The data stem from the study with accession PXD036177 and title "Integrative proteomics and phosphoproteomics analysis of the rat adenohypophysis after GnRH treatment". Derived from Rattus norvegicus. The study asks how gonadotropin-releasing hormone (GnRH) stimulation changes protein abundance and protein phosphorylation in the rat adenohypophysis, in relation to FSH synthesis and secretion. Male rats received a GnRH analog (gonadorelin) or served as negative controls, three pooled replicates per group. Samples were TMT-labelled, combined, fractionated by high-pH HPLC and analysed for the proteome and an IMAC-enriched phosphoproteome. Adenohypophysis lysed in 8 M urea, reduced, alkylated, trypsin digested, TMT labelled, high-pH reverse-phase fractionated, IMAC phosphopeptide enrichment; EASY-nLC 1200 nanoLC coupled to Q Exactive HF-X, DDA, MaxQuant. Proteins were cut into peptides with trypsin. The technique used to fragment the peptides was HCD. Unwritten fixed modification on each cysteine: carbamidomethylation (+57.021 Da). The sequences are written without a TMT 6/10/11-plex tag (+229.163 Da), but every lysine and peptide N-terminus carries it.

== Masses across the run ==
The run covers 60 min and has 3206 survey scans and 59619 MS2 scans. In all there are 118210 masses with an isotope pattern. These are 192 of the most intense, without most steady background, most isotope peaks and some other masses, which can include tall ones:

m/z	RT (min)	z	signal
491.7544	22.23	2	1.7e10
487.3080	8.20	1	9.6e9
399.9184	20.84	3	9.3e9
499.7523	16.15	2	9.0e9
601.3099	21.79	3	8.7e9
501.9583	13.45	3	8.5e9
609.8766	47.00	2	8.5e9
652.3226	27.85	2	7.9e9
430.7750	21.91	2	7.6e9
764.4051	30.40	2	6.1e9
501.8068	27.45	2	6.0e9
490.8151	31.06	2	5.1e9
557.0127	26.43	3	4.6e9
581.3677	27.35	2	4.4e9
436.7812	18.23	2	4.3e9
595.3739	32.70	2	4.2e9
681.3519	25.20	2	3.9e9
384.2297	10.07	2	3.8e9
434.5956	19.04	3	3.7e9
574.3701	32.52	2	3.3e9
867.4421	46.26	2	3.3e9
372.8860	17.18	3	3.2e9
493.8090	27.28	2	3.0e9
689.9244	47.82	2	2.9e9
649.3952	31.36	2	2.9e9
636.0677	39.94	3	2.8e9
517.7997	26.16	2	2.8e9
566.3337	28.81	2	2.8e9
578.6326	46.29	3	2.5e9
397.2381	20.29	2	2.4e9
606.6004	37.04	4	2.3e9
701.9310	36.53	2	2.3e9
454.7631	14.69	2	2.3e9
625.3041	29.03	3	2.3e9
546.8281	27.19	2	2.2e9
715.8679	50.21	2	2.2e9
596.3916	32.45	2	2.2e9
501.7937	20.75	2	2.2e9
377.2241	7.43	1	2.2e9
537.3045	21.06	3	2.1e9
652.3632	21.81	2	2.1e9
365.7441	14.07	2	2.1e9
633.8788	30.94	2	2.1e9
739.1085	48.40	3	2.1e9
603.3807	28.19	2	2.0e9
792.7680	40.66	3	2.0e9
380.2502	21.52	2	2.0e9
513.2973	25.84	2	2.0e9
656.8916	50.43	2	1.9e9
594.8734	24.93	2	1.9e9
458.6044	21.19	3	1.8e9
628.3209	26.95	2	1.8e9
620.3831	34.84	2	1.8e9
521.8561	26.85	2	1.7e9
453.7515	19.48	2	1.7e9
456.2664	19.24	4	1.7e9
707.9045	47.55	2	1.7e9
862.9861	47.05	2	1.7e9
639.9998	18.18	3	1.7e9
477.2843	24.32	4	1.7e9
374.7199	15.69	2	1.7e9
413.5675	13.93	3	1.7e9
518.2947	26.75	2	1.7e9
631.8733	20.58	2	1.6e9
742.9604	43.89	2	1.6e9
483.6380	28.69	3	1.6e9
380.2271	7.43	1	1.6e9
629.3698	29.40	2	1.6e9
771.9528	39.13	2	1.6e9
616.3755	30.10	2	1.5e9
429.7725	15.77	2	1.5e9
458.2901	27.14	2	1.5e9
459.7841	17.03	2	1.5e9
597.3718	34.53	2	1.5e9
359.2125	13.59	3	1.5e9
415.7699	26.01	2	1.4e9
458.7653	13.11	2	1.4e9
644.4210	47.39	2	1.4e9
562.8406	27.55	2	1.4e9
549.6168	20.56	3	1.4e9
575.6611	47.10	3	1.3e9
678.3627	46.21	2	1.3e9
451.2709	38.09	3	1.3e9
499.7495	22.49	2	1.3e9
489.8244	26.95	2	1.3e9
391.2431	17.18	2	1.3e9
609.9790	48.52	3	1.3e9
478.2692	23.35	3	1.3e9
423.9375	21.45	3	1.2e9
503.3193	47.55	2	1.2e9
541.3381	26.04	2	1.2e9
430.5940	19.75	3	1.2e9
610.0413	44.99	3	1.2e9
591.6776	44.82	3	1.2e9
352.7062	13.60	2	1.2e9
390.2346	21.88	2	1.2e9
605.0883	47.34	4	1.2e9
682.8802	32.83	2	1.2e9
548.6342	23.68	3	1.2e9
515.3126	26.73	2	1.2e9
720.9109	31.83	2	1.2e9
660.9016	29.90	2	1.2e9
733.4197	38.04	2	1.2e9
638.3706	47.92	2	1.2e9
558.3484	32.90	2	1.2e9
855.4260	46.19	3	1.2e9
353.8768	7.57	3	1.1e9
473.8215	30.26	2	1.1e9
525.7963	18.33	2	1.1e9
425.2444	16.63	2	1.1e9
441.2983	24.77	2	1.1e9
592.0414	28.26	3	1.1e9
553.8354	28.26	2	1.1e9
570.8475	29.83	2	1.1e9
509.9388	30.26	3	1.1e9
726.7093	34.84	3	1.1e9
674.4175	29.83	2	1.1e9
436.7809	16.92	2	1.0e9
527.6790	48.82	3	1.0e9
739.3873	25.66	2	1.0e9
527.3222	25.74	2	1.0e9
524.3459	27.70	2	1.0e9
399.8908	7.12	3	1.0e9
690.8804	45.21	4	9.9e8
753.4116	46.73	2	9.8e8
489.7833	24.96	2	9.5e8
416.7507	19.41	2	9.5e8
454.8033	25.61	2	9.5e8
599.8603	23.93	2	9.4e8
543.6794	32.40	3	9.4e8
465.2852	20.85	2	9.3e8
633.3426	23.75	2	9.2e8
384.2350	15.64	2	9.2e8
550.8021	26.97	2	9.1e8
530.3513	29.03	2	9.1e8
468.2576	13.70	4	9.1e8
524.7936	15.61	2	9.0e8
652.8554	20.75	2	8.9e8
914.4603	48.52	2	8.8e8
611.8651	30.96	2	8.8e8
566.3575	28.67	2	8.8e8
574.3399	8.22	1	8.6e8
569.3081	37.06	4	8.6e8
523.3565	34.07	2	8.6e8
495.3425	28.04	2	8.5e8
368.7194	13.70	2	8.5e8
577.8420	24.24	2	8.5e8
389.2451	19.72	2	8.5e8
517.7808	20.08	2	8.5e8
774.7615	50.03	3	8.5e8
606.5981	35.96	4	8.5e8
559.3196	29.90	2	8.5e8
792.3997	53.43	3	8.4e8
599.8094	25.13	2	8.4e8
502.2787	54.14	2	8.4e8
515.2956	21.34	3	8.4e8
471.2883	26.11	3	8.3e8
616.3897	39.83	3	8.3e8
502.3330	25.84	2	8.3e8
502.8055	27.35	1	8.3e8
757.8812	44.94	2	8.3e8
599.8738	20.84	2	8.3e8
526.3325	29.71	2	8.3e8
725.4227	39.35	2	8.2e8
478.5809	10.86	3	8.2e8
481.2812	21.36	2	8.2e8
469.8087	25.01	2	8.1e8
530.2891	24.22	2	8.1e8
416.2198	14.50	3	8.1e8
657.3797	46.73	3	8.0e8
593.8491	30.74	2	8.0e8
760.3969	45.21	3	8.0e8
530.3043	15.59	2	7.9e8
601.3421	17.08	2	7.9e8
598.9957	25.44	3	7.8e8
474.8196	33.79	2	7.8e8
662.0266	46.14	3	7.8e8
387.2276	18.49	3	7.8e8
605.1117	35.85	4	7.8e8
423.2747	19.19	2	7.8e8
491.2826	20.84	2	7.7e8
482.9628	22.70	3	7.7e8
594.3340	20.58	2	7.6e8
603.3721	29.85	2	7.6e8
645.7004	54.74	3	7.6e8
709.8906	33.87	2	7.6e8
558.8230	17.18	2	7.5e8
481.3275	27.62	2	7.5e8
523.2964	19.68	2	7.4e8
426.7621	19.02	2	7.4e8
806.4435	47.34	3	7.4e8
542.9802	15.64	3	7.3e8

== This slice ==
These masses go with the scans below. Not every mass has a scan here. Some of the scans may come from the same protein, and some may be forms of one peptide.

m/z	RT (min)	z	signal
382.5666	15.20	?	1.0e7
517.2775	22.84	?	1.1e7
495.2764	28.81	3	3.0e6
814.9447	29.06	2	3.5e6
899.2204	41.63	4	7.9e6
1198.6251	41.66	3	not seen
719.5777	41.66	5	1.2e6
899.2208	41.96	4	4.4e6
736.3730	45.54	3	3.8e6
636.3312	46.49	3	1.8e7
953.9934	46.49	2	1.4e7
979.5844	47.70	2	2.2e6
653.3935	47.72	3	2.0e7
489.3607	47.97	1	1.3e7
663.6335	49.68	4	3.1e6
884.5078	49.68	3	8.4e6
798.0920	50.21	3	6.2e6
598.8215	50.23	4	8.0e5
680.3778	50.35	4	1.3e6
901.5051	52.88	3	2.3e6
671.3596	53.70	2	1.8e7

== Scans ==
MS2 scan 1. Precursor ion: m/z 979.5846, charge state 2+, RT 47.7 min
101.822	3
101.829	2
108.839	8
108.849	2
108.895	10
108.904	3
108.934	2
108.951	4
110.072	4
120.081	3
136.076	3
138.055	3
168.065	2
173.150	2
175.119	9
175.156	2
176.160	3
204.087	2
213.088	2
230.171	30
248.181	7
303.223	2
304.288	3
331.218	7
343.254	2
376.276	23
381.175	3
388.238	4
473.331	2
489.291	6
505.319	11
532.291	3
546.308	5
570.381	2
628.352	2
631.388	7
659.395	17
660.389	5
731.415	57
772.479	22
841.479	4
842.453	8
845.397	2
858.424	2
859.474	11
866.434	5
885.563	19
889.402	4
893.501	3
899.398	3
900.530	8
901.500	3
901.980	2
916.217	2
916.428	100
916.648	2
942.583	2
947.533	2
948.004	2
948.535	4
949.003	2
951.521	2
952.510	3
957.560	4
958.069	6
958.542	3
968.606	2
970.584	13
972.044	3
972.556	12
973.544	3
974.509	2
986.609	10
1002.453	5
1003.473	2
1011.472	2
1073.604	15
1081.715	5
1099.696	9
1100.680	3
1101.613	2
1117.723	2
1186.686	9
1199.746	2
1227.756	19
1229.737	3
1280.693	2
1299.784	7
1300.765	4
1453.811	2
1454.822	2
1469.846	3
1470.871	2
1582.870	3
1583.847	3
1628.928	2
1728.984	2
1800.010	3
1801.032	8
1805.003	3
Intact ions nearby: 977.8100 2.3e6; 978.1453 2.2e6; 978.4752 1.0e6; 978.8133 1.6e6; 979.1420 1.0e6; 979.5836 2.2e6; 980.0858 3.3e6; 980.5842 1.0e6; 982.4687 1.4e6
Best candidate: TGTGLLLTLQPEEK
Match confidence: 0.99
Next best: none close
Source protein: Glucosylceramidase (Gba1, B2RYC9)
Fragment assignments:
* 230.17 = tag ion
* 303.22 = a1
* 331.22 = b1
* 376.28 = y1
* 388.24 = b2
* 489.29 = b3
* 505.32 = y2
* 546.31 = b4
* 659.40 = b5
* 731.42 = y4
* 772.48 = b6
* 842.45 = y5-NH3
* 859.47 = y5
* 885.56 = b7
* 968.61 = b8-H2O
* 970.58 = parent-H2O(2+)
* 972.56 = y6
* 986.61 = b8
* 1073.60 = y7
* 1099.70 = b9
* 1186.69 = y8
* 1227.76 = b10
* 1299.78 = y9

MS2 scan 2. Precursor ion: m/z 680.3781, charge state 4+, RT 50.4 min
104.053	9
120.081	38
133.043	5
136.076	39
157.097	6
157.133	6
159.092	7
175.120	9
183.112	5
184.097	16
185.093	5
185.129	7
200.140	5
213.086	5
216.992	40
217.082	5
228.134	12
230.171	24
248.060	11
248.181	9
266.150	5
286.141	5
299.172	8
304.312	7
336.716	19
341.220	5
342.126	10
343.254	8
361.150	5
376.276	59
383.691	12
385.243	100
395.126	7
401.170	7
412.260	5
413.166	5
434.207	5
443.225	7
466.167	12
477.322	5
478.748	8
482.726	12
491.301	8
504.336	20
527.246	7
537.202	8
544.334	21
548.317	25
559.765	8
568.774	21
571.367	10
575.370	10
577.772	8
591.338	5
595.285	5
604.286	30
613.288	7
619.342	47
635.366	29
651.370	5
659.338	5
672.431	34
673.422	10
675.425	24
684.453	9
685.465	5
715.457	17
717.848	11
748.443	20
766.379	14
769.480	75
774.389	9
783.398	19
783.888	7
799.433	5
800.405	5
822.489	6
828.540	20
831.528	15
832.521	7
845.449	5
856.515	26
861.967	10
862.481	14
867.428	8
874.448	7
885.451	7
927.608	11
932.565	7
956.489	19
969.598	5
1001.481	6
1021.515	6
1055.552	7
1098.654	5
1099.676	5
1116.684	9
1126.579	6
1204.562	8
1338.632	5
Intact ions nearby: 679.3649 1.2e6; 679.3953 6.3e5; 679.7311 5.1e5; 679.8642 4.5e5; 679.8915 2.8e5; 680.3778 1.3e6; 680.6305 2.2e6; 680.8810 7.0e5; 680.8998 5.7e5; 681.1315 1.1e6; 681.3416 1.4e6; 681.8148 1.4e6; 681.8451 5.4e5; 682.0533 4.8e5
Best candidate: GFGGAM[Oxidation]TDATALNILALSPPAQK
Match confidence: 0.99
Next best: none close
Source protein: Glucosylceramidase (Gba1, B2RYC9)
Fragment assignments:
* 104.05 = Imm-M
* 120.08 = Imm-F
* 230.17 = tag ion
* 266.15 = internal PPA
* 299.17 = internal ALN
* 336.72 = y4(2+)
* 341.22 = internal LNI
* 376.28 = y1
* 385.24 = y5(2+)
* 412.26 = internal ALNI
* 504.34 = y2
* 575.37 = y3
* 619.34 = b5
* 672.43 = y4
* 766.38 = b6
* 769.48 = y5
* 856.52 = y6
* 867.43 = b7
* 969.60 = y7

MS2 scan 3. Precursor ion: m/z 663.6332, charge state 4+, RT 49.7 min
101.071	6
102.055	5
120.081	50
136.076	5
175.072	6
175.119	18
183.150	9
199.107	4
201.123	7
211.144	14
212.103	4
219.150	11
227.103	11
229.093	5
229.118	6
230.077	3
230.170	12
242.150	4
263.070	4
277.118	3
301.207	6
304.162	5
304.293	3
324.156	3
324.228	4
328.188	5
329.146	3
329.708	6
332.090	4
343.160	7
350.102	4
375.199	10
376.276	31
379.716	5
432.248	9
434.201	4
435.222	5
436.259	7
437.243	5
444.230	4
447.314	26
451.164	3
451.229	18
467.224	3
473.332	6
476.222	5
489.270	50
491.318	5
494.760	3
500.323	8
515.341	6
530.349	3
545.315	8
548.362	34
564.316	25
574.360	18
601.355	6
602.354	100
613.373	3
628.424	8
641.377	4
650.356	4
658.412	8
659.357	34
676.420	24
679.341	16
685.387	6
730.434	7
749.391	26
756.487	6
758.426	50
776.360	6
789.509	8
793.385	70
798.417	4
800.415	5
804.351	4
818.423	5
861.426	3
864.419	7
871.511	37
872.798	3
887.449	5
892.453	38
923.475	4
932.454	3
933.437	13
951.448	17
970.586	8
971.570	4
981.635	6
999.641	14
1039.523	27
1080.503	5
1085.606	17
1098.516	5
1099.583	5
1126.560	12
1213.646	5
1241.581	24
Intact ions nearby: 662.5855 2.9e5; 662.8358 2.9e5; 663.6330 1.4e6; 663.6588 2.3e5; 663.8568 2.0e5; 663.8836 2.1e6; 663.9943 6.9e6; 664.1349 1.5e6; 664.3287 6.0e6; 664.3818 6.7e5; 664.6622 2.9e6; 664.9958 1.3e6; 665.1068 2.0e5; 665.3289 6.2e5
Best candidate: ISDNVLVDINNPEPLIQTAK
Match confidence: 0.99
Next best: none close
Source protein: T-complex protein 1 subunit epsilon (Cct5, Q68FQ0)
Fragment assignments:
* 101.07 = Imm-Q
* 102.06 = Imm-E
* 230.17 = tag ion
* 324.16 = internal PEP
* 324.23 = internal PLI
* 328.19 = internal LVD
* 329.15 = internal DNV
* 329.71 = y4-H2O(2+)
* 343.16 = internal DIN
* 376.28 = y1
* 437.24 = internal PEPL
* 447.31 = y2
* 491.32 = y7-H2O(2+)
* 500.32 = y7(2+)
* 530.35 = y3-H2O
* 545.32 = b3
* 548.36 = y3
* 613.37 = y9(2+)
* 658.41 = y4-H2O
* 659.36 = b4
* 676.42 = y4
* 730.43 = a5
* 758.43 = b5
* 789.51 = y5
* 871.51 = b6
* 970.59 = b7
* 981.64 = y7-H2O
* 999.64 = y7
* 1085.61 = b8

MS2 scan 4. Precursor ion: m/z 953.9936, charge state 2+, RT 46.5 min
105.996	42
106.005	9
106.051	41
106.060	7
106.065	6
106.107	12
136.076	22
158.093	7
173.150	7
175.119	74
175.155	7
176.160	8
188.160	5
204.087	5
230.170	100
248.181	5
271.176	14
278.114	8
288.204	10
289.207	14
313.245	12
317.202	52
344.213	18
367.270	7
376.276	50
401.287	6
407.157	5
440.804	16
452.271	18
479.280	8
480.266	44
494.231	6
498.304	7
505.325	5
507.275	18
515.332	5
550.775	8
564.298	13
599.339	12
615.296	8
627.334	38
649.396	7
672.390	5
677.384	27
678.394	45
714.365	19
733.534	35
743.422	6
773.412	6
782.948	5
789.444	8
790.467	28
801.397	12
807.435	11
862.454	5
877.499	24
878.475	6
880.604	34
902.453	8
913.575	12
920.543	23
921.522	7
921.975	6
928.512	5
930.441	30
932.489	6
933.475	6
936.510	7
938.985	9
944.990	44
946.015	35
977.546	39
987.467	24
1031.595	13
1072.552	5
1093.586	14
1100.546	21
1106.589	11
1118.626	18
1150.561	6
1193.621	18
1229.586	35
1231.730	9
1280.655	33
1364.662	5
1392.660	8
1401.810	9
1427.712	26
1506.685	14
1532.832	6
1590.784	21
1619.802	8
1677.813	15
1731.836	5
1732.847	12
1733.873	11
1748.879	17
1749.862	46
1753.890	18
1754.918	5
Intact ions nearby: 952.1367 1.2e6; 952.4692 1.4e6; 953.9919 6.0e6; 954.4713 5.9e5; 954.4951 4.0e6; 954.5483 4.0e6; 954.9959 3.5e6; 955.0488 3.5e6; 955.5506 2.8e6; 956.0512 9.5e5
Best candidate: SYFSSEGIEYNIIR
Match confidence: 0.99
Next best: none close
Source protein: Glucosylceramidase (Gba1, B2RYC9)
Fragment assignments:
* 136.08 = Imm-Y
* 158.09 = y1-NH3
* 175.12 = y1
* 230.17 = tag ion
* 271.18 = y2-NH3
* 278.11 = internal YN
* 288.20 = y2
* 289.21 = a1
* 317.20 = b1
* 401.29 = y3
* 407.16 = internal EYN
* 452.27 = a2
* 480.27 = b2
* 498.30 = y4-NH3
* 515.33 = y4
* 599.34 = a3
* 627.33 = b3
* 678.39 = y5
* 714.37 = b4
* 801.40 = b5
* 807.44 = y6
* 902.45 = a6
* 930.44 = b6
* 944.99 = parent-H2O(2+)
* 977.55 = y8
* 987.47 = b7
* 1072.55 = a8
* 1100.55 = b8
* 1106.59 = y9
* 1193.62 = y10
* 1229.59 = b9
* 1280.66 = y11
* 1364.66 = a10
* 1392.66 = b10
* 1427.71 = y12
* 1506.69 = b11
* 1590.78 = y13
* 1619.80 = b12
* 1732.85 = b13

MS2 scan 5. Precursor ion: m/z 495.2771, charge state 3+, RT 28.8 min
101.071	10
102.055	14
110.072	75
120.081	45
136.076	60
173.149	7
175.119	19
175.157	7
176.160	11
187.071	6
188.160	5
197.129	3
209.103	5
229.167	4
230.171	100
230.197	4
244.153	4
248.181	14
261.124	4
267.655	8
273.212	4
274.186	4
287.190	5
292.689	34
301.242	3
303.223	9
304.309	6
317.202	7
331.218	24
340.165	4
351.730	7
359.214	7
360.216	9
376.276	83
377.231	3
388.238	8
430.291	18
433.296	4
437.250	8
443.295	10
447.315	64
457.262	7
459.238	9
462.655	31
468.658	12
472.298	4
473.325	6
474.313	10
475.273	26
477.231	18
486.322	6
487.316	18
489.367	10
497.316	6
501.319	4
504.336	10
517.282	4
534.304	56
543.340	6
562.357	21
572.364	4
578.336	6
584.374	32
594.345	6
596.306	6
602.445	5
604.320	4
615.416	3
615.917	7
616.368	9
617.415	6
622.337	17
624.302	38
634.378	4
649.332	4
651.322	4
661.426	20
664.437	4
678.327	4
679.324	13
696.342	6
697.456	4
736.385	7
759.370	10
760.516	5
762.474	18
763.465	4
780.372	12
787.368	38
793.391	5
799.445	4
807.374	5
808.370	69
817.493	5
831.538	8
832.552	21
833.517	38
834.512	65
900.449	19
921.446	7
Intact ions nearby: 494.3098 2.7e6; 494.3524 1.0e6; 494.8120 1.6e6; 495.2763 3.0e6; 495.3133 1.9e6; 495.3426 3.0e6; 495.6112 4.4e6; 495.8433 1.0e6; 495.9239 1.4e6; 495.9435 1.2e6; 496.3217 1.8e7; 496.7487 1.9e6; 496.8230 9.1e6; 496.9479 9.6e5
Best candidate: SCFYIHAK
Match confidence: 0.99
Next best: none close
Source protein: Probable ATP-dependent RNA helicase DDX6 (Ddx6, D3ZD73)
Fragment assignments:
* 110.07 = Imm-H
* 120.08 = Imm-F
* 136.08 = Imm-Y
* 230.17 = tag ion
* 292.69 = y3(2+)
* 317.20 = b1
* 376.28 = y1
* 430.29 = y2-NH3
* 447.32 = y2
* 477.23 = b2
* 584.37 = y3
* 596.31 = a3
* 624.30 = b3
* 697.46 = y4
* 759.37 = a4
* 787.37 = b4
* 900.45 = b5

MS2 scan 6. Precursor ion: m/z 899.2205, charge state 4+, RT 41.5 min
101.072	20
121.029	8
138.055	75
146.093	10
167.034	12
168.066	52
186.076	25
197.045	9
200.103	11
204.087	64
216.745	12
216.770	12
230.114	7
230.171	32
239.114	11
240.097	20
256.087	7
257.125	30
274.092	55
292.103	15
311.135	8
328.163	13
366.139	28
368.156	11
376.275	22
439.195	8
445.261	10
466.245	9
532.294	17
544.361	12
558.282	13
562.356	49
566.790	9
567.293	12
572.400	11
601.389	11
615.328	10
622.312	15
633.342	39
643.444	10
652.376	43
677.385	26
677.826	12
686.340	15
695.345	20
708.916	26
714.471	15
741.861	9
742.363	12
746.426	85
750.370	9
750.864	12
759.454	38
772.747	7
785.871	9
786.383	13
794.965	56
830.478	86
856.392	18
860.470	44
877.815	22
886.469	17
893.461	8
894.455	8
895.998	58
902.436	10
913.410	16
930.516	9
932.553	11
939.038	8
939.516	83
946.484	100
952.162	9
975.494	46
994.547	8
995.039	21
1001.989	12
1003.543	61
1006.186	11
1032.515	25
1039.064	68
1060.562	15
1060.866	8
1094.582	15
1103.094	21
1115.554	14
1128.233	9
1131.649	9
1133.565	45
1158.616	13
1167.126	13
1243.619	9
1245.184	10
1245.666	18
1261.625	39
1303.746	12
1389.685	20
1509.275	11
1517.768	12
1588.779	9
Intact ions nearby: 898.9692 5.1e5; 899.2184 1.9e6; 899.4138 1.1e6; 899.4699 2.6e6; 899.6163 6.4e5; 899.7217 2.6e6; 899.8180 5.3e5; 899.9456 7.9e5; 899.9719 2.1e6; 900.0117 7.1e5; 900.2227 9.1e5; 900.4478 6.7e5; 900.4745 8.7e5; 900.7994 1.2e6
Best candidate: NTSTINN[Deamidated]GTQQQAQSMAATIKPGDDWK
Match confidence: 0.99
Next best: none close
Source protein: Probable ATP-dependent RNA helicase DDX6 (Ddx6, D3ZD73)
Fragment assignments:
* 101.07 = Imm-Q
* 200.10 = internal QA
* 230.11 = internal TQ
* 230.17 = tag ion
* 257.13 = internal QQ
* 328.16 = internal QQA
* 376.28 = y1
* 445.26 = b2
* 532.29 = b3
* 562.36 = y2
* 572.40 = internal TIK
* 615.33 = b4-H2O
* 633.34 = b4
* 652.38 = y7(2+)
* 677.39 = y3
* 708.92 = y8(2+)
* 746.43 = b5
* 794.97 = y10(2+)
* 830.48 = y11(2+)
* 860.47 = b6
* 896.00 = y12(2+)
* 930.52 = y13-H2O(2+)
* 939.52 = y13(2+)
* 946.48 = y6
* 975.49 = b7
* 994.55 = y14-H2O(2+)
* 995.04 = y14-NH3(2+)
* 1003.54 = y14(2+)
* 1032.52 = b8
* 1039.06 = y15(2+)
* 1094.58 = y16-NH3(2+)
* 1103.09 = y16(2+)
* 1115.55 = b9-H2O
* 1133.57 = b9
* 1158.62 = y17-NH3(2+)
* 1167.13 = y17(2+)
* 1243.62 = b10-H2O
* 1261.63 = b10
* 1303.75 = y7
* 1389.69 = b11
* 1588.78 = b13

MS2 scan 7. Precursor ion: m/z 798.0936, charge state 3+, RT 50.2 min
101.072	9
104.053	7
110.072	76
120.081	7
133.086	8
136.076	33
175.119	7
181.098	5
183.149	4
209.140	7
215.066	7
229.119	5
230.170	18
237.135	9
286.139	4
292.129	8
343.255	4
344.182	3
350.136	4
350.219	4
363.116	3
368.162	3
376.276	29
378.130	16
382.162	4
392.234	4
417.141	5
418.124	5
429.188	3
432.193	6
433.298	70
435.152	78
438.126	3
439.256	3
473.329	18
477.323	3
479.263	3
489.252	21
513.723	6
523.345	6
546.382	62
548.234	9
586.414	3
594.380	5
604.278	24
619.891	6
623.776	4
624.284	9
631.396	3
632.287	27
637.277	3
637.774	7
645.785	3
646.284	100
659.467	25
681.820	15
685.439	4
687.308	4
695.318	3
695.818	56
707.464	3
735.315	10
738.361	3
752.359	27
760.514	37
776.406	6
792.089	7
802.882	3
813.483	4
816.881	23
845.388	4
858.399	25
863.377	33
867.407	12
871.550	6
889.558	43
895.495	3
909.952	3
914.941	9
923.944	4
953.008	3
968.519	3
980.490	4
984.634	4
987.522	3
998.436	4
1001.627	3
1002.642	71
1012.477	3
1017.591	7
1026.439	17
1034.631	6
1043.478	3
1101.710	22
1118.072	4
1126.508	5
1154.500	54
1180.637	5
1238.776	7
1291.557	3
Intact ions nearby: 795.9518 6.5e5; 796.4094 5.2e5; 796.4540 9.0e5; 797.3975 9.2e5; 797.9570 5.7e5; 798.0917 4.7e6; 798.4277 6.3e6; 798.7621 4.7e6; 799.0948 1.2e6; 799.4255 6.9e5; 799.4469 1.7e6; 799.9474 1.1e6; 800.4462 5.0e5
Best candidate: GSN[Deamidated]DMQYQHVIETLIGK
Match confidence: 0.95
Next best: none close
Source protein: T-complex protein 1 subunit epsilon (Cct5, Q68FQ0)
Fragment assignments:
* 101.07 = Imm-Q
* 104.05 = Imm-M
* 110.07 = Imm-H
* 136.08 = Imm-Y
* 209.14 = internal HV-CO
* 230.17 = tag ion
* 237.14 = internal HV
* 292.13 = internal QY
* 344.18 = internal IET
* 350.22 = internal HVI
* 376.28 = y1
* 429.19 = internal YQH
* 433.30 = y2
* 479.26 = internal HVIE
* 489.25 = b3
* 546.38 = y3
* 604.28 = b4
* 619.89 = y9(2+)
* 637.28 = b9-H2O(2+)
* 637.77 = b9-NH3(2+)
* 646.28 = b9(2+)
* 659.47 = y4
* 687.31 = b10-NH3(2+)
* 695.82 = b10(2+)
* 735.32 = b5
* 752.36 = b11(2+)
* 760.51 = y5
* 792.09 = parent-H2O(3+)
* 816.88 = b12(2+)
* 858.40 = b13-H2O(2+)
* 863.38 = b6
* 867.41 = b13(2+)
* 871.55 = y6-H2O
* 889.56 = y6
* 914.94 = b14-H2O(2+)
* 923.94 = b14(2+)
* 980.49 = b15(2+)
* 984.63 = y7-H2O
* 1002.64 = y7
* 1026.44 = b7
* 1101.71 = y8
* 1126.51 = a8
* 1154.50 = b8
* 1238.78 = y9
* 1291.56 = b9

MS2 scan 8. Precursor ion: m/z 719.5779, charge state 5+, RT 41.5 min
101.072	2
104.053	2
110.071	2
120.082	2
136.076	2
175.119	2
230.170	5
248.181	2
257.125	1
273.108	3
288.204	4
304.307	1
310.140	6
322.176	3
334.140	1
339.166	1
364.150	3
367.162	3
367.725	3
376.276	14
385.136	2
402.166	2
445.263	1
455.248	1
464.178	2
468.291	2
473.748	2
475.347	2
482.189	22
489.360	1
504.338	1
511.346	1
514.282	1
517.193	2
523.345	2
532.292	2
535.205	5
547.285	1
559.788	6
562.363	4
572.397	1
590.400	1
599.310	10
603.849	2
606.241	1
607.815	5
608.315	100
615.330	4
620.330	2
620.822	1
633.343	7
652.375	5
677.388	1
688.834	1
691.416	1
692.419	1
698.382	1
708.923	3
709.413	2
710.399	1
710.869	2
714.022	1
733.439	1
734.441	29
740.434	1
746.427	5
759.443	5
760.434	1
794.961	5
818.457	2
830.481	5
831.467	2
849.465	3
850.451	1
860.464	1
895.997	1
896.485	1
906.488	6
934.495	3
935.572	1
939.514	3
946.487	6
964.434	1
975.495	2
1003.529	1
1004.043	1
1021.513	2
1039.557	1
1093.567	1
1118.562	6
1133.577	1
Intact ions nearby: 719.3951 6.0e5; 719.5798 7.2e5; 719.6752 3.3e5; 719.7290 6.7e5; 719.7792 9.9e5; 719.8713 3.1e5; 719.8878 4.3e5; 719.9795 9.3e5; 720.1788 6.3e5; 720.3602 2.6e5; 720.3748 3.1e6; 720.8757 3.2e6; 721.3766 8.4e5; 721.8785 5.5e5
The same neutral mass as scan 6, at another charge and at about the same time. The peaks in common include that scan's y6, y7(2+), y8(2+), y10(2+), y11(2+), y12(2+), y13(2+) and y14(2+).
Best candidate: NTSTINN[Deamidated]GTQQQAQSMAATIKPGDDWK
Match confidence: 0.95
Next best: none close
Source protein: Probable ATP-dependent RNA helicase DDX6 (Ddx6, D3ZD73)
Fragment assignments:
* 101.07 = Imm-Q
* 104.05 = Imm-M
* 230.17 = tag ion
* 376.28 = y1
* 385.14 = internal PGDD
* 402.17 = internal N[Deamidated]GTQ
* 445.26 = b2
* 473.75 = y6(2+)
* 514.28 = b3-H2O
* 532.29 = b3
* 562.36 = y2
* 572.40 = internal TIK
* 615.33 = b4-H2O
* 633.34 = b4
* 652.38 = y7(2+)
* 677.39 = y3
* 708.92 = y8(2+)
* 746.43 = b5
* 759.44 = y9(2+)
* 794.96 = y10(2+)
* 830.48 = y11(2+)
* 860.46 = b6
* 896.00 = y12(2+)
* 939.51 = y13(2+)
* 946.49 = y6
* 975.50 = b7
* 1003.53 = y14(2+)
* 1021.51 = y24(3+)
* 1133.58 = b9

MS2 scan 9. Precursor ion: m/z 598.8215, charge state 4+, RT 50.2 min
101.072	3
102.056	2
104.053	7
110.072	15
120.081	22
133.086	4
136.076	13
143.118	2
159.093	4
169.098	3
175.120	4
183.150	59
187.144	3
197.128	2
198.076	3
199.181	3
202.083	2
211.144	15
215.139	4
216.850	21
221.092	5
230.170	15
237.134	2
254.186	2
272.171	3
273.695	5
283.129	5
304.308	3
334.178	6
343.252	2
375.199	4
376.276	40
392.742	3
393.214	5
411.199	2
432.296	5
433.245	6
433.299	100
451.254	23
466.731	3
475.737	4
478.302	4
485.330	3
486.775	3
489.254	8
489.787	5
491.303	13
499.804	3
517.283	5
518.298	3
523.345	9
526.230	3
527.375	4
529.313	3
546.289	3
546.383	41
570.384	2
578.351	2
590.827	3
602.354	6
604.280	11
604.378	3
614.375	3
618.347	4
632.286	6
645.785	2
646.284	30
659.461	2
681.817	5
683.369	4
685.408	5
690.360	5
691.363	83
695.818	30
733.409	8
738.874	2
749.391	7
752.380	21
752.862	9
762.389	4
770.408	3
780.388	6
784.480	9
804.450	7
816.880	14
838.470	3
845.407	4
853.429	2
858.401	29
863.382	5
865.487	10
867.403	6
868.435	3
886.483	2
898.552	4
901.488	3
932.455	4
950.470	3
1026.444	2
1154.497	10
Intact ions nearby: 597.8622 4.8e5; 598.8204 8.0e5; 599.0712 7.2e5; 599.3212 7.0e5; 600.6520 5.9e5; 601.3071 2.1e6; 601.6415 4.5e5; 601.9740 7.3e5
The same neutral mass as scan 7, in a different charge state and at about the same time. The peaks in common include that scan's b9(2+), b10(2+), b12(2+), b13(2+), y1, y2, y3 and y4.
Best candidate: GSN[Deamidated]DMQYQHVIETLIGK
Match confidence: 0.95
Next best: none close
Source protein: T-complex protein 1 subunit epsilon (Cct5, Q68FQ0)
Fragment assignments:
* 101.07 = Imm-Q
* 102.06 = Imm-E
* 104.05 = Imm-M
* 110.07 = Imm-H
* 136.08 = Imm-Y
* 187.14 = internal TL-CO
* 197.13 = internal TL-H2O
* 215.14 = internal TL
* 230.17 = tag ion
* 237.13 = internal HV
* 273.70 = y3(2+)
* 376.28 = y1
* 433.30 = y2
* 489.25 = b3
* 546.38 = y3
* 604.28 = b4
* 646.28 = b9(2+)
* 659.46 = y4
* 695.82 = b10(2+)
* 816.88 = b12(2+)
* 858.40 = b13-H2O(2+)
* 863.38 = b6
* 867.40 = b13(2+)
* 886.48 = y13-NH3(2+)
* 1026.44 = b7
* 1154.50 = b8

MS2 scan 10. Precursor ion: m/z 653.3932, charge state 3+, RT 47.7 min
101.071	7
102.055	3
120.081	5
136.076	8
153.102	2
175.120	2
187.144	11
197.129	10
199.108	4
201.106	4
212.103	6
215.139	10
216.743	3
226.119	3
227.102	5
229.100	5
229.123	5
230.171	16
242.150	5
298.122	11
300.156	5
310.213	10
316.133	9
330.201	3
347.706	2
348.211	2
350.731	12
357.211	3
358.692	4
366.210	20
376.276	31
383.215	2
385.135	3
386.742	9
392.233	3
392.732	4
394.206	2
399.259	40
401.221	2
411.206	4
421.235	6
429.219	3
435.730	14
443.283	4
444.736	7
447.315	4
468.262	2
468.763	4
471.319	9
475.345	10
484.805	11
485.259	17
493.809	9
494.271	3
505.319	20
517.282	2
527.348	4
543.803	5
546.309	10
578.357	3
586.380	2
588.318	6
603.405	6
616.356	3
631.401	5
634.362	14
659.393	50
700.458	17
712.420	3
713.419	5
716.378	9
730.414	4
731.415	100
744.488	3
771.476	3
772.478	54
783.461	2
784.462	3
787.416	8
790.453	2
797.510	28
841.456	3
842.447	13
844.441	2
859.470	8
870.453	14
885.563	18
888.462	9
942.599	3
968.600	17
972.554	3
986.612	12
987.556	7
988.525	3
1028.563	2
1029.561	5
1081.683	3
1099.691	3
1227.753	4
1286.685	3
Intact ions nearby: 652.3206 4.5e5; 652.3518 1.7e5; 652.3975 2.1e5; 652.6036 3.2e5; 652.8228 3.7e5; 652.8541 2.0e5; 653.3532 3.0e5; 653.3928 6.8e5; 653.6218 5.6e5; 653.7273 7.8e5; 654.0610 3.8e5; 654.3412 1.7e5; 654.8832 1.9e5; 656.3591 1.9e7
Same neutral mass as scan 1, in a different charge state and at about the same time. Shared peaks include scan 1's b8, b9, b10, y1, y2, y4, y5 and y6.
Best candidate: TGTGLLLTLQPEEK
Match confidence: 0.99
Next best: none close
Source protein: Glucosylceramidase (Gba1, B2RYC9)
Fragment assignments:
* 101.07 = Imm-Q
* 102.06 = Imm-E
* 187.14 = internal LT-CO
* 197.13 = internal LT-H2O
* 199.11 = internal PE-CO
* 215.14 = internal LT
* 226.12 = internal QP
* 227.10 = internal PE
* 230.17 = tag ion
* 242.15 = internal LQ
* 366.21 = y4(2+)
* 376.28 = y1
* 421.24 = y5-H2O(2+)
* 505.32 = y2
* 546.31 = b4
* 616.36 = y3-H2O
* 631.40 = a5
* 634.36 = y3
* 659.39 = b5
* 731.42 = y4
* 772.48 = b6
* 841.46 = y5-H2O
* 842.45 = y5-NH3
* 859.47 = y5
* 885.56 = b7
* 968.60 = b8-H2O
* 972.55 = y6
* 986.61 = b8
* 1081.68 = b9-H2O
* 1099.69 = b9
* 1227.75 = b10
Further peaks fit a co-eluting peptide: GTEAAGATVVEAVPMSLPPQVK [z=4] - y2 475.35, b3 517.28, b4 588.32, y3 603.41, y4 700.46, b6 716.38, b7 787.42, y5 797.51, b8 888.46, b12 1286.69

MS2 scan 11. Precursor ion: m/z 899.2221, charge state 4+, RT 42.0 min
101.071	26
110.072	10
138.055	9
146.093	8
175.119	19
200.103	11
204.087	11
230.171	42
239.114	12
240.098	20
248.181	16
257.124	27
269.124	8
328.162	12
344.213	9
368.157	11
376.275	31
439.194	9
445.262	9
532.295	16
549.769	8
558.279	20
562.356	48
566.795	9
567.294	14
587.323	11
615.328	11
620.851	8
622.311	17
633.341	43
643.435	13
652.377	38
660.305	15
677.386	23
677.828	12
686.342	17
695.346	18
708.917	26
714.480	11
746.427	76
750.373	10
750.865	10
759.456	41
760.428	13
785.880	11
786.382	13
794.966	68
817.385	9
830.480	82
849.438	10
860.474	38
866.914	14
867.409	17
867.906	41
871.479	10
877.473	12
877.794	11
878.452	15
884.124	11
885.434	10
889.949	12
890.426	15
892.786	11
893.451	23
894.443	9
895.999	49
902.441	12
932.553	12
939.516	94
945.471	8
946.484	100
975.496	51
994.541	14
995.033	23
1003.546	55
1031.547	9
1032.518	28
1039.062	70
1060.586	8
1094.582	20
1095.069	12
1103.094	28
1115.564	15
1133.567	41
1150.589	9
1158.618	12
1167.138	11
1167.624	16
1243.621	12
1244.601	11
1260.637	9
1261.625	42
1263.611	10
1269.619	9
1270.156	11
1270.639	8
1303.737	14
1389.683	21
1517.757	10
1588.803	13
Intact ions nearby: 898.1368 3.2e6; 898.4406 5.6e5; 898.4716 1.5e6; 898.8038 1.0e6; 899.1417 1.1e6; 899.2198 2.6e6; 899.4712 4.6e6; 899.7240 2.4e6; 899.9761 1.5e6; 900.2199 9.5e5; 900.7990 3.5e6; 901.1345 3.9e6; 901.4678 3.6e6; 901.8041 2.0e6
Same neutral mass as scan 8, in a different charge state. Shared peaks include scan 8's y6, y7(2+), y8(2+), y10(2+), y11(2+), y12(2+), y13(2+) and y14(2+).
Best candidate: NTSTINN[Deamidated]GTQQQAQSMAATIKPGDDWK
Match confidence: 0.99
Next best: none close
Source protein: Probable ATP-dependent RNA helicase DDX6 (Ddx6, D3ZD73)
Fragment assignments:
* 101.07 = Imm-Q
* 200.10 = internal QA
* 230.17 = tag ion
* 257.12 = internal QQ
* 328.16 = internal QQA
* 344.21 = b1
* 376.28 = y1
* 445.26 = b2
* 532.30 = b3
* 562.36 = y2
* 615.33 = b4-H2O
* 633.34 = b4
* 643.44 = internal ATIK
* 652.38 = y7(2+)
* 677.39 = y3
* 708.92 = y8(2+)
* 746.43 = b5
* 794.97 = y10(2+)
* 830.48 = y11(2+)
* 849.44 = y5
* 860.47 = b6
* 896.00 = y12(2+)
* 939.52 = y13(2+)
* 946.48 = y6
* 975.50 = b7
* 994.54 = y14-H2O(2+)
* 995.03 = y14-NH3(2+)
* 1003.55 = y14(2+)
* 1032.52 = b8
* 1039.06 = y15(2+)
* 1094.58 = y16-NH3(2+)
* 1103.09 = y16(2+)
* 1115.56 = b9-H2O
* 1133.57 = b9
* 1158.62 = y17-NH3(2+)
* 1243.62 = b10-H2O
* 1244.60 = b10-NH3
* 1261.63 = b10
* 1303.74 = y7
* 1389.68 = b11
* 1517.76 = b12

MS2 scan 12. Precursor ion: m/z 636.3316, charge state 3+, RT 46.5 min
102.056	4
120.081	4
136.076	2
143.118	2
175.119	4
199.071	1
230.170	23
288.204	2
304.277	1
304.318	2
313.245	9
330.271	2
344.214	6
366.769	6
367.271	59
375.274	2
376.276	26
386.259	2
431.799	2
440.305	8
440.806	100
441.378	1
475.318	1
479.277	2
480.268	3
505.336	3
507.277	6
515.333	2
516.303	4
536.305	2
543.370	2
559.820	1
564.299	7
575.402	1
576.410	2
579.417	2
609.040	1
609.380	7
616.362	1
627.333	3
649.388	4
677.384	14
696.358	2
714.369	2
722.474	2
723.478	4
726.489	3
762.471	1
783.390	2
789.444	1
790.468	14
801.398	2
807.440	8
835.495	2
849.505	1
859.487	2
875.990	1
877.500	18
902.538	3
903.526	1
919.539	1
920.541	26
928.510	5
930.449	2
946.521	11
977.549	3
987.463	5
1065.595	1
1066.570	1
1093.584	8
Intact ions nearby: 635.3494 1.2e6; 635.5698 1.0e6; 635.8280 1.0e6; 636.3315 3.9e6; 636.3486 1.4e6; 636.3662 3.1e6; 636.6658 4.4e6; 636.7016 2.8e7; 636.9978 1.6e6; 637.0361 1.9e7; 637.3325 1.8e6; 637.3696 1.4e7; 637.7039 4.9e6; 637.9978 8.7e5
The same neutral mass as scan 4, in a different charge state and at about the same time. Recurring here: that scan's b5, b6, b7, y1, y2, y4, y6 and y8.
Best candidate: SYFSSEGIEYNIIR
Match confidence: 0.90
Next best: none close
Source protein: Glucosylceramidase (Gba1, B2RYC9)
Fragment assignments:
* 102.06 = Imm-E
* 120.08 = Imm-F
* 136.08 = Imm-Y
* 175.12 = y1
* 230.17 = tag ion
* 288.20 = y2
* 480.27 = b2
* 515.33 = y4
* 627.33 = b3
* 696.36 = b4-H2O
* 714.37 = b4
* 783.39 = b5-H2O
* 801.40 = b5
* 807.44 = y6
* 930.45 = b6
* 977.55 = y8
* 987.46 = b7

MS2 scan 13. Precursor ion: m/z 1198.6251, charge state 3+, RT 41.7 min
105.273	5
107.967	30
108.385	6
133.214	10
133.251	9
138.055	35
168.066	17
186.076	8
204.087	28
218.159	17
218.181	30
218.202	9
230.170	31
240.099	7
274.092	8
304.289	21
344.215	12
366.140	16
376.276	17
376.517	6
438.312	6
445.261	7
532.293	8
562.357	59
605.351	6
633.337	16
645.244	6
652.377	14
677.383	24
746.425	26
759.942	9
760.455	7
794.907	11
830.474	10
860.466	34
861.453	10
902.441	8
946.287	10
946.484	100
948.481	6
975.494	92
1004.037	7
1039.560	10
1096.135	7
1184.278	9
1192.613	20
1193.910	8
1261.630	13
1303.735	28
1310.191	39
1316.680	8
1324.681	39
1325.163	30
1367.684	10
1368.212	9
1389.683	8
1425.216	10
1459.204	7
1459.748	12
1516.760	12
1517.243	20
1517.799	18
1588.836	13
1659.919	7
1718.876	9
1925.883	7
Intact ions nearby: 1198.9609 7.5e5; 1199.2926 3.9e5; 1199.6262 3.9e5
The same neutral mass as scan 8, in a different charge state and at about the same time. The peaks in common include scan 8's b6, b7, y1, y2, y3, y6, y7(2+) and y11(2+).
Best candidate: NTSTINN[Deamidated]GTQQQAQSMAATIKPGDDWK
Match confidence: 0.98
Next best: none close
Source protein: Probable ATP-dependent RNA helicase DDX6 (Ddx6, D3ZD73)
Fragment assignments:
* 230.17 = tag ion
* 344.22 = b1
* 376.28 = y1
* 445.26 = b2
* 532.29 = b3
* 562.36 = y2
* 633.34 = b4
* 652.38 = y7(2+)
* 677.38 = y3
* 746.43 = b5
* 830.47 = y11(2+)
* 860.47 = b6
* 946.48 = y6
* 975.49 = b7
* 1192.61 = parent-H2O(3+)
* 1261.63 = b10
* 1303.74 = y7
* 1310.19 = y20(2+)
* 1324.68 = b21(2+)
* 1367.68 = y21(2+)
* 1389.68 = b11
* 1516.76 = b25(2+)
* 1659.92 = y11

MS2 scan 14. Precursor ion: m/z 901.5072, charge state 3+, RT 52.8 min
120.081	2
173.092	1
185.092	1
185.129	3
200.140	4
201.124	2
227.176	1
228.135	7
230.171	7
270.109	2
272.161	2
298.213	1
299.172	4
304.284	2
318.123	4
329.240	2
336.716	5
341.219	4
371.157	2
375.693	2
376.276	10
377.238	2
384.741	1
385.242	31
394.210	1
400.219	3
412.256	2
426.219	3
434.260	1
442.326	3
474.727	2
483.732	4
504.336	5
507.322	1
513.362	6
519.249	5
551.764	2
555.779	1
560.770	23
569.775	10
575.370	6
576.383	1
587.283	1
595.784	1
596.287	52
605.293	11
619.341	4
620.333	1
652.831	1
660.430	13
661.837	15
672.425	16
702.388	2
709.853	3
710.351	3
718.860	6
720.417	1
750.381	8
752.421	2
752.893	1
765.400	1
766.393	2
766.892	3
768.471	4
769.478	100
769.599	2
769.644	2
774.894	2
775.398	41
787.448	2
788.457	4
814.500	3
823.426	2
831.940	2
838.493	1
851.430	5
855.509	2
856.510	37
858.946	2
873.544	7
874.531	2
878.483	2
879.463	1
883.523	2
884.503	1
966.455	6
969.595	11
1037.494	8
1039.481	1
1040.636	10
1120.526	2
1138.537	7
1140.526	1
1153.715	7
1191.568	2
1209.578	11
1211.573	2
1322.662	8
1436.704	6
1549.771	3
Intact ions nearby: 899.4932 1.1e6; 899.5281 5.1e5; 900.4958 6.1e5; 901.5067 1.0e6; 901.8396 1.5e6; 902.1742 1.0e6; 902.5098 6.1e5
Against scan 2, this peptide measures about 15.98 Da lighter. Recurring here: that scan's y2, y3, y4, y4(2+), y5, y5(2+), y6 and y7. Shifted by that mass: that scan's b6 to 750.38, b7 to 851.43.
Best candidate: GFGGAMTDATALNILALSPPAQK
Match confidence: 0.99
Next best: none close
Source protein: Glucosylceramidase (Gba1, B2RYC9)
Fragment assignments:
* 120.08 = Imm-F
* 173.09 = internal AT
* 185.09 = internal SP
* 185.13 = internal AL
* 200.14 = internal LN-CO
* 201.12 = internal LS
* 227.18 = internal IL
* 228.14 = internal LN
* 230.17 = tag ion
* 272.16 = internal ALS
* 298.21 = internal ILA
* 299.17 = internal ALN
* 336.72 = y4(2+)
* 341.22 = internal LNI
* 376.28 = y1
* 385.24 = y5(2+)
* 394.21 = internal PPAQ
* 400.22 = internal TALN
* 412.26 = internal ALNI
* 434.26 = b2
* 504.34 = y2
* 575.37 = y3
* 619.34 = b5
* 672.43 = y4
* 750.38 = b6
* 769.48 = y5
* 838.49 = y6-H2O
* 851.43 = b7
* 856.51 = y6
* 966.46 = b8
* 969.60 = y7
* 1037.49 = b9
* 1040.64 = y8
* 1120.53 = b10-H2O
* 1138.54 = b10
* 1153.72 = y9
* 1191.57 = b11-H2O
* 1209.58 = b11
* 1322.66 = b12
* 1436.70 = b13

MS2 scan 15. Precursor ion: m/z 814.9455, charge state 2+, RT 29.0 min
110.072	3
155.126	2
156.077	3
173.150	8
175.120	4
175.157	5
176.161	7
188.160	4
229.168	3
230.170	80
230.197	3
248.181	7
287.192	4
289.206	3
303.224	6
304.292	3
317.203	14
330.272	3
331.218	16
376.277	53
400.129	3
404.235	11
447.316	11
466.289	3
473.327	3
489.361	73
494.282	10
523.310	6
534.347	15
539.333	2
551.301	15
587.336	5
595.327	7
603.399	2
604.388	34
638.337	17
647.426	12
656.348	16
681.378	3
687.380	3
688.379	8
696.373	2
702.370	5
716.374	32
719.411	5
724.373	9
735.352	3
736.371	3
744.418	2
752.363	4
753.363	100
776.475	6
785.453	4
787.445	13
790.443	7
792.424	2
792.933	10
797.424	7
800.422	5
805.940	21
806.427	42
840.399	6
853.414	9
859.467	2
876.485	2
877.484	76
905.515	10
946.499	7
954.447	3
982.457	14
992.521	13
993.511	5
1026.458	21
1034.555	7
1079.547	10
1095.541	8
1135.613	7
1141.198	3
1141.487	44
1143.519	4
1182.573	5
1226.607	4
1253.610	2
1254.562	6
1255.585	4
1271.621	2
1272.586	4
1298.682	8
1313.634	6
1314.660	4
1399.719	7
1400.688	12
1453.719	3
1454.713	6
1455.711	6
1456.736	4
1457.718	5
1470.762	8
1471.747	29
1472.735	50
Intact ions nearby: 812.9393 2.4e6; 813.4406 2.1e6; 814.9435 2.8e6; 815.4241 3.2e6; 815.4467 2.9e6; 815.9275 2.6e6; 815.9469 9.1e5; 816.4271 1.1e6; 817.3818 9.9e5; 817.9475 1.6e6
Best candidate: TYTEEELSAK
Match confidence: 0.99
Next best: none close
Source protein: F-actin monooxygenase (Mical3, A0A8I6A4K7)
Fragment assignments:
* 230.17 = tag ion
* 303.22 = a1
* 331.22 = b1
* 376.28 = y1
* 447.32 = y2
* 466.29 = a2
* 494.28 = b2
* 534.35 = y3
* 595.33 = b3
* 647.43 = y4
* 696.37 = a4
* 724.37 = b4
* 776.48 = y5
* 805.94 = parent-H2O(2+)
* 806.43 = parent-NH3(2+)
* 853.41 = b5
* 905.52 = y6
* 982.46 = b6
* 1034.56 = y7
* 1095.54 = b7
* 1135.61 = y8
* 1182.57 = b8
* 1253.61 = b9
* 1298.68 = y9

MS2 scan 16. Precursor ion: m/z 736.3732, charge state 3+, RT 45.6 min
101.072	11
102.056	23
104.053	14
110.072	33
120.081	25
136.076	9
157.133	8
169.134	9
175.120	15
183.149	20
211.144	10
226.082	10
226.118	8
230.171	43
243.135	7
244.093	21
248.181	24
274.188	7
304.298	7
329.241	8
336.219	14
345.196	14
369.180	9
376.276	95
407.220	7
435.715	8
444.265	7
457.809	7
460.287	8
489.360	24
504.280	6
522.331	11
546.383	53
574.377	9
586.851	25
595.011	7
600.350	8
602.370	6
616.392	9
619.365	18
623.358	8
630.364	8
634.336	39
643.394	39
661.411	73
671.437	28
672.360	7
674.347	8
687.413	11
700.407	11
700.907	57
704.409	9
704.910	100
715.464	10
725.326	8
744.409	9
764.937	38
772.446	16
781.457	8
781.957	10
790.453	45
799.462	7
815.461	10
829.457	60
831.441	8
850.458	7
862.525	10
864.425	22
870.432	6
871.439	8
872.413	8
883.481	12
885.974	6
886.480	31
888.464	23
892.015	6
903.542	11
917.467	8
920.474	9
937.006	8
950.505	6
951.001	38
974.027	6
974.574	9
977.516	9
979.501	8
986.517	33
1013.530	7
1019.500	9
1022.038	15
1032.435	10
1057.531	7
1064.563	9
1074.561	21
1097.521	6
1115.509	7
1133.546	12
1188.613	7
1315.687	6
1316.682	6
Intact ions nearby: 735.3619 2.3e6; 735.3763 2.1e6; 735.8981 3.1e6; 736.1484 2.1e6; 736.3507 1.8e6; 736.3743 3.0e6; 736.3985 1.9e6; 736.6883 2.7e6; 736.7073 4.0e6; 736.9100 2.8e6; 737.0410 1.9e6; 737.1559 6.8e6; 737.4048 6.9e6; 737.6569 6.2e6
Best candidate: ALSENSGMNPIQTMTEVR
Match confidence: 0.90
Next best: none close
Source protein: T-complex protein 1 subunit epsilon (Cct5, Q68FQ0)
Fragment assignments:
* 101.07 = Imm-Q
* 102.06 = Imm-E
* 104.05 = Imm-M
* 175.12 = y1
* 230.17 = tag ion
* 274.19 = y2
* 504.28 = y4
* 602.37 = a4
* 630.36 = b4
* 744.41 = b5
* 831.44 = b6
* 864.43 = y7
* 871.44 = b7-NH3
* 888.46 = b7
* 977.52 = y8
* 1019.50 = b8
* 1057.53 = y9-NH3
* 1074.56 = y9
* 1133.55 = b9
* 1188.61 = y10

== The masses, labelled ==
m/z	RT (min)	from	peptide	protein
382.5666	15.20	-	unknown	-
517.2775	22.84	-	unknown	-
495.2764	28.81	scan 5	SCFYIHAK	Ddx6
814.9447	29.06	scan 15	TYTEEELSAK	Mical3
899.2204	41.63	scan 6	NTSTINN[Deamidated]GTQQQAQSMAATIKPGDDWK	Ddx6
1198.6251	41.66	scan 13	NTSTINN[Deamidated]GTQQQAQSMAATIKPGDDWK	Ddx6
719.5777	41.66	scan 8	NTSTINN[Deamidated]GTQQQAQSMAATIKPGDDWK	Ddx6
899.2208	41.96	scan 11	NTSTINN[Deamidated]GTQQQAQSMAATIKPGDDWK	Ddx6
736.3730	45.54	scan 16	ALSENSGMNPIQTMTEVR	Cct5
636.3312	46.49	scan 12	SYFSSEGIEYNIIR	Gba1
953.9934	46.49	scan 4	SYFSSEGIEYNIIR	Gba1
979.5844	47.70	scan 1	TGTGLLLTLQPEEK	Gba1
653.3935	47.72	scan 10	TGTGLLLTLQPEEK	Gba1
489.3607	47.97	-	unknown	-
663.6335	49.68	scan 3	ISDNVLVDINNPEPLIQTAK	Cct5
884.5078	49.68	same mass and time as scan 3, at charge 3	ISDNVLVDINNPEPLIQTAK	Cct5
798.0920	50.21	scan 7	GSN[Deamidated]DMQYQHVIETLIGK	Cct5
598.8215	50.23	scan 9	GSN[Deamidated]DMQYQHVIETLIGK	Cct5
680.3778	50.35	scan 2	GFGGAM[Oxidation]TDATALNILALSPPAQK	Gba1
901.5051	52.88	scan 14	GFGGAMTDATALNILALSPPAQK	Gba1
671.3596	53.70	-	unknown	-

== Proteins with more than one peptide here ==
- Scans 1, 2, 4, 10, 12 and 14: 3 peptides of Glucosylceramidase (Gba1, B2RYC9). These scans cover residues 80-93, 99-121 and 126-139 of its 515 residues.
- Scans 3, 7, 9 and 16: 3 peptides of T-complex protein 1 subunit epsilon (Cct5, Q68FQ0). These scans cover residues 151-170, 461-478 and 497-513 of its 541 residues.
- Scans 5, 6, 8, 11 and 13: 2 peptides of Probable ATP-dependent RNA helicase DDX6 (Ddx6, D3ZD73). These scans cover residues 47-73 and 360-367 of its 483 residues.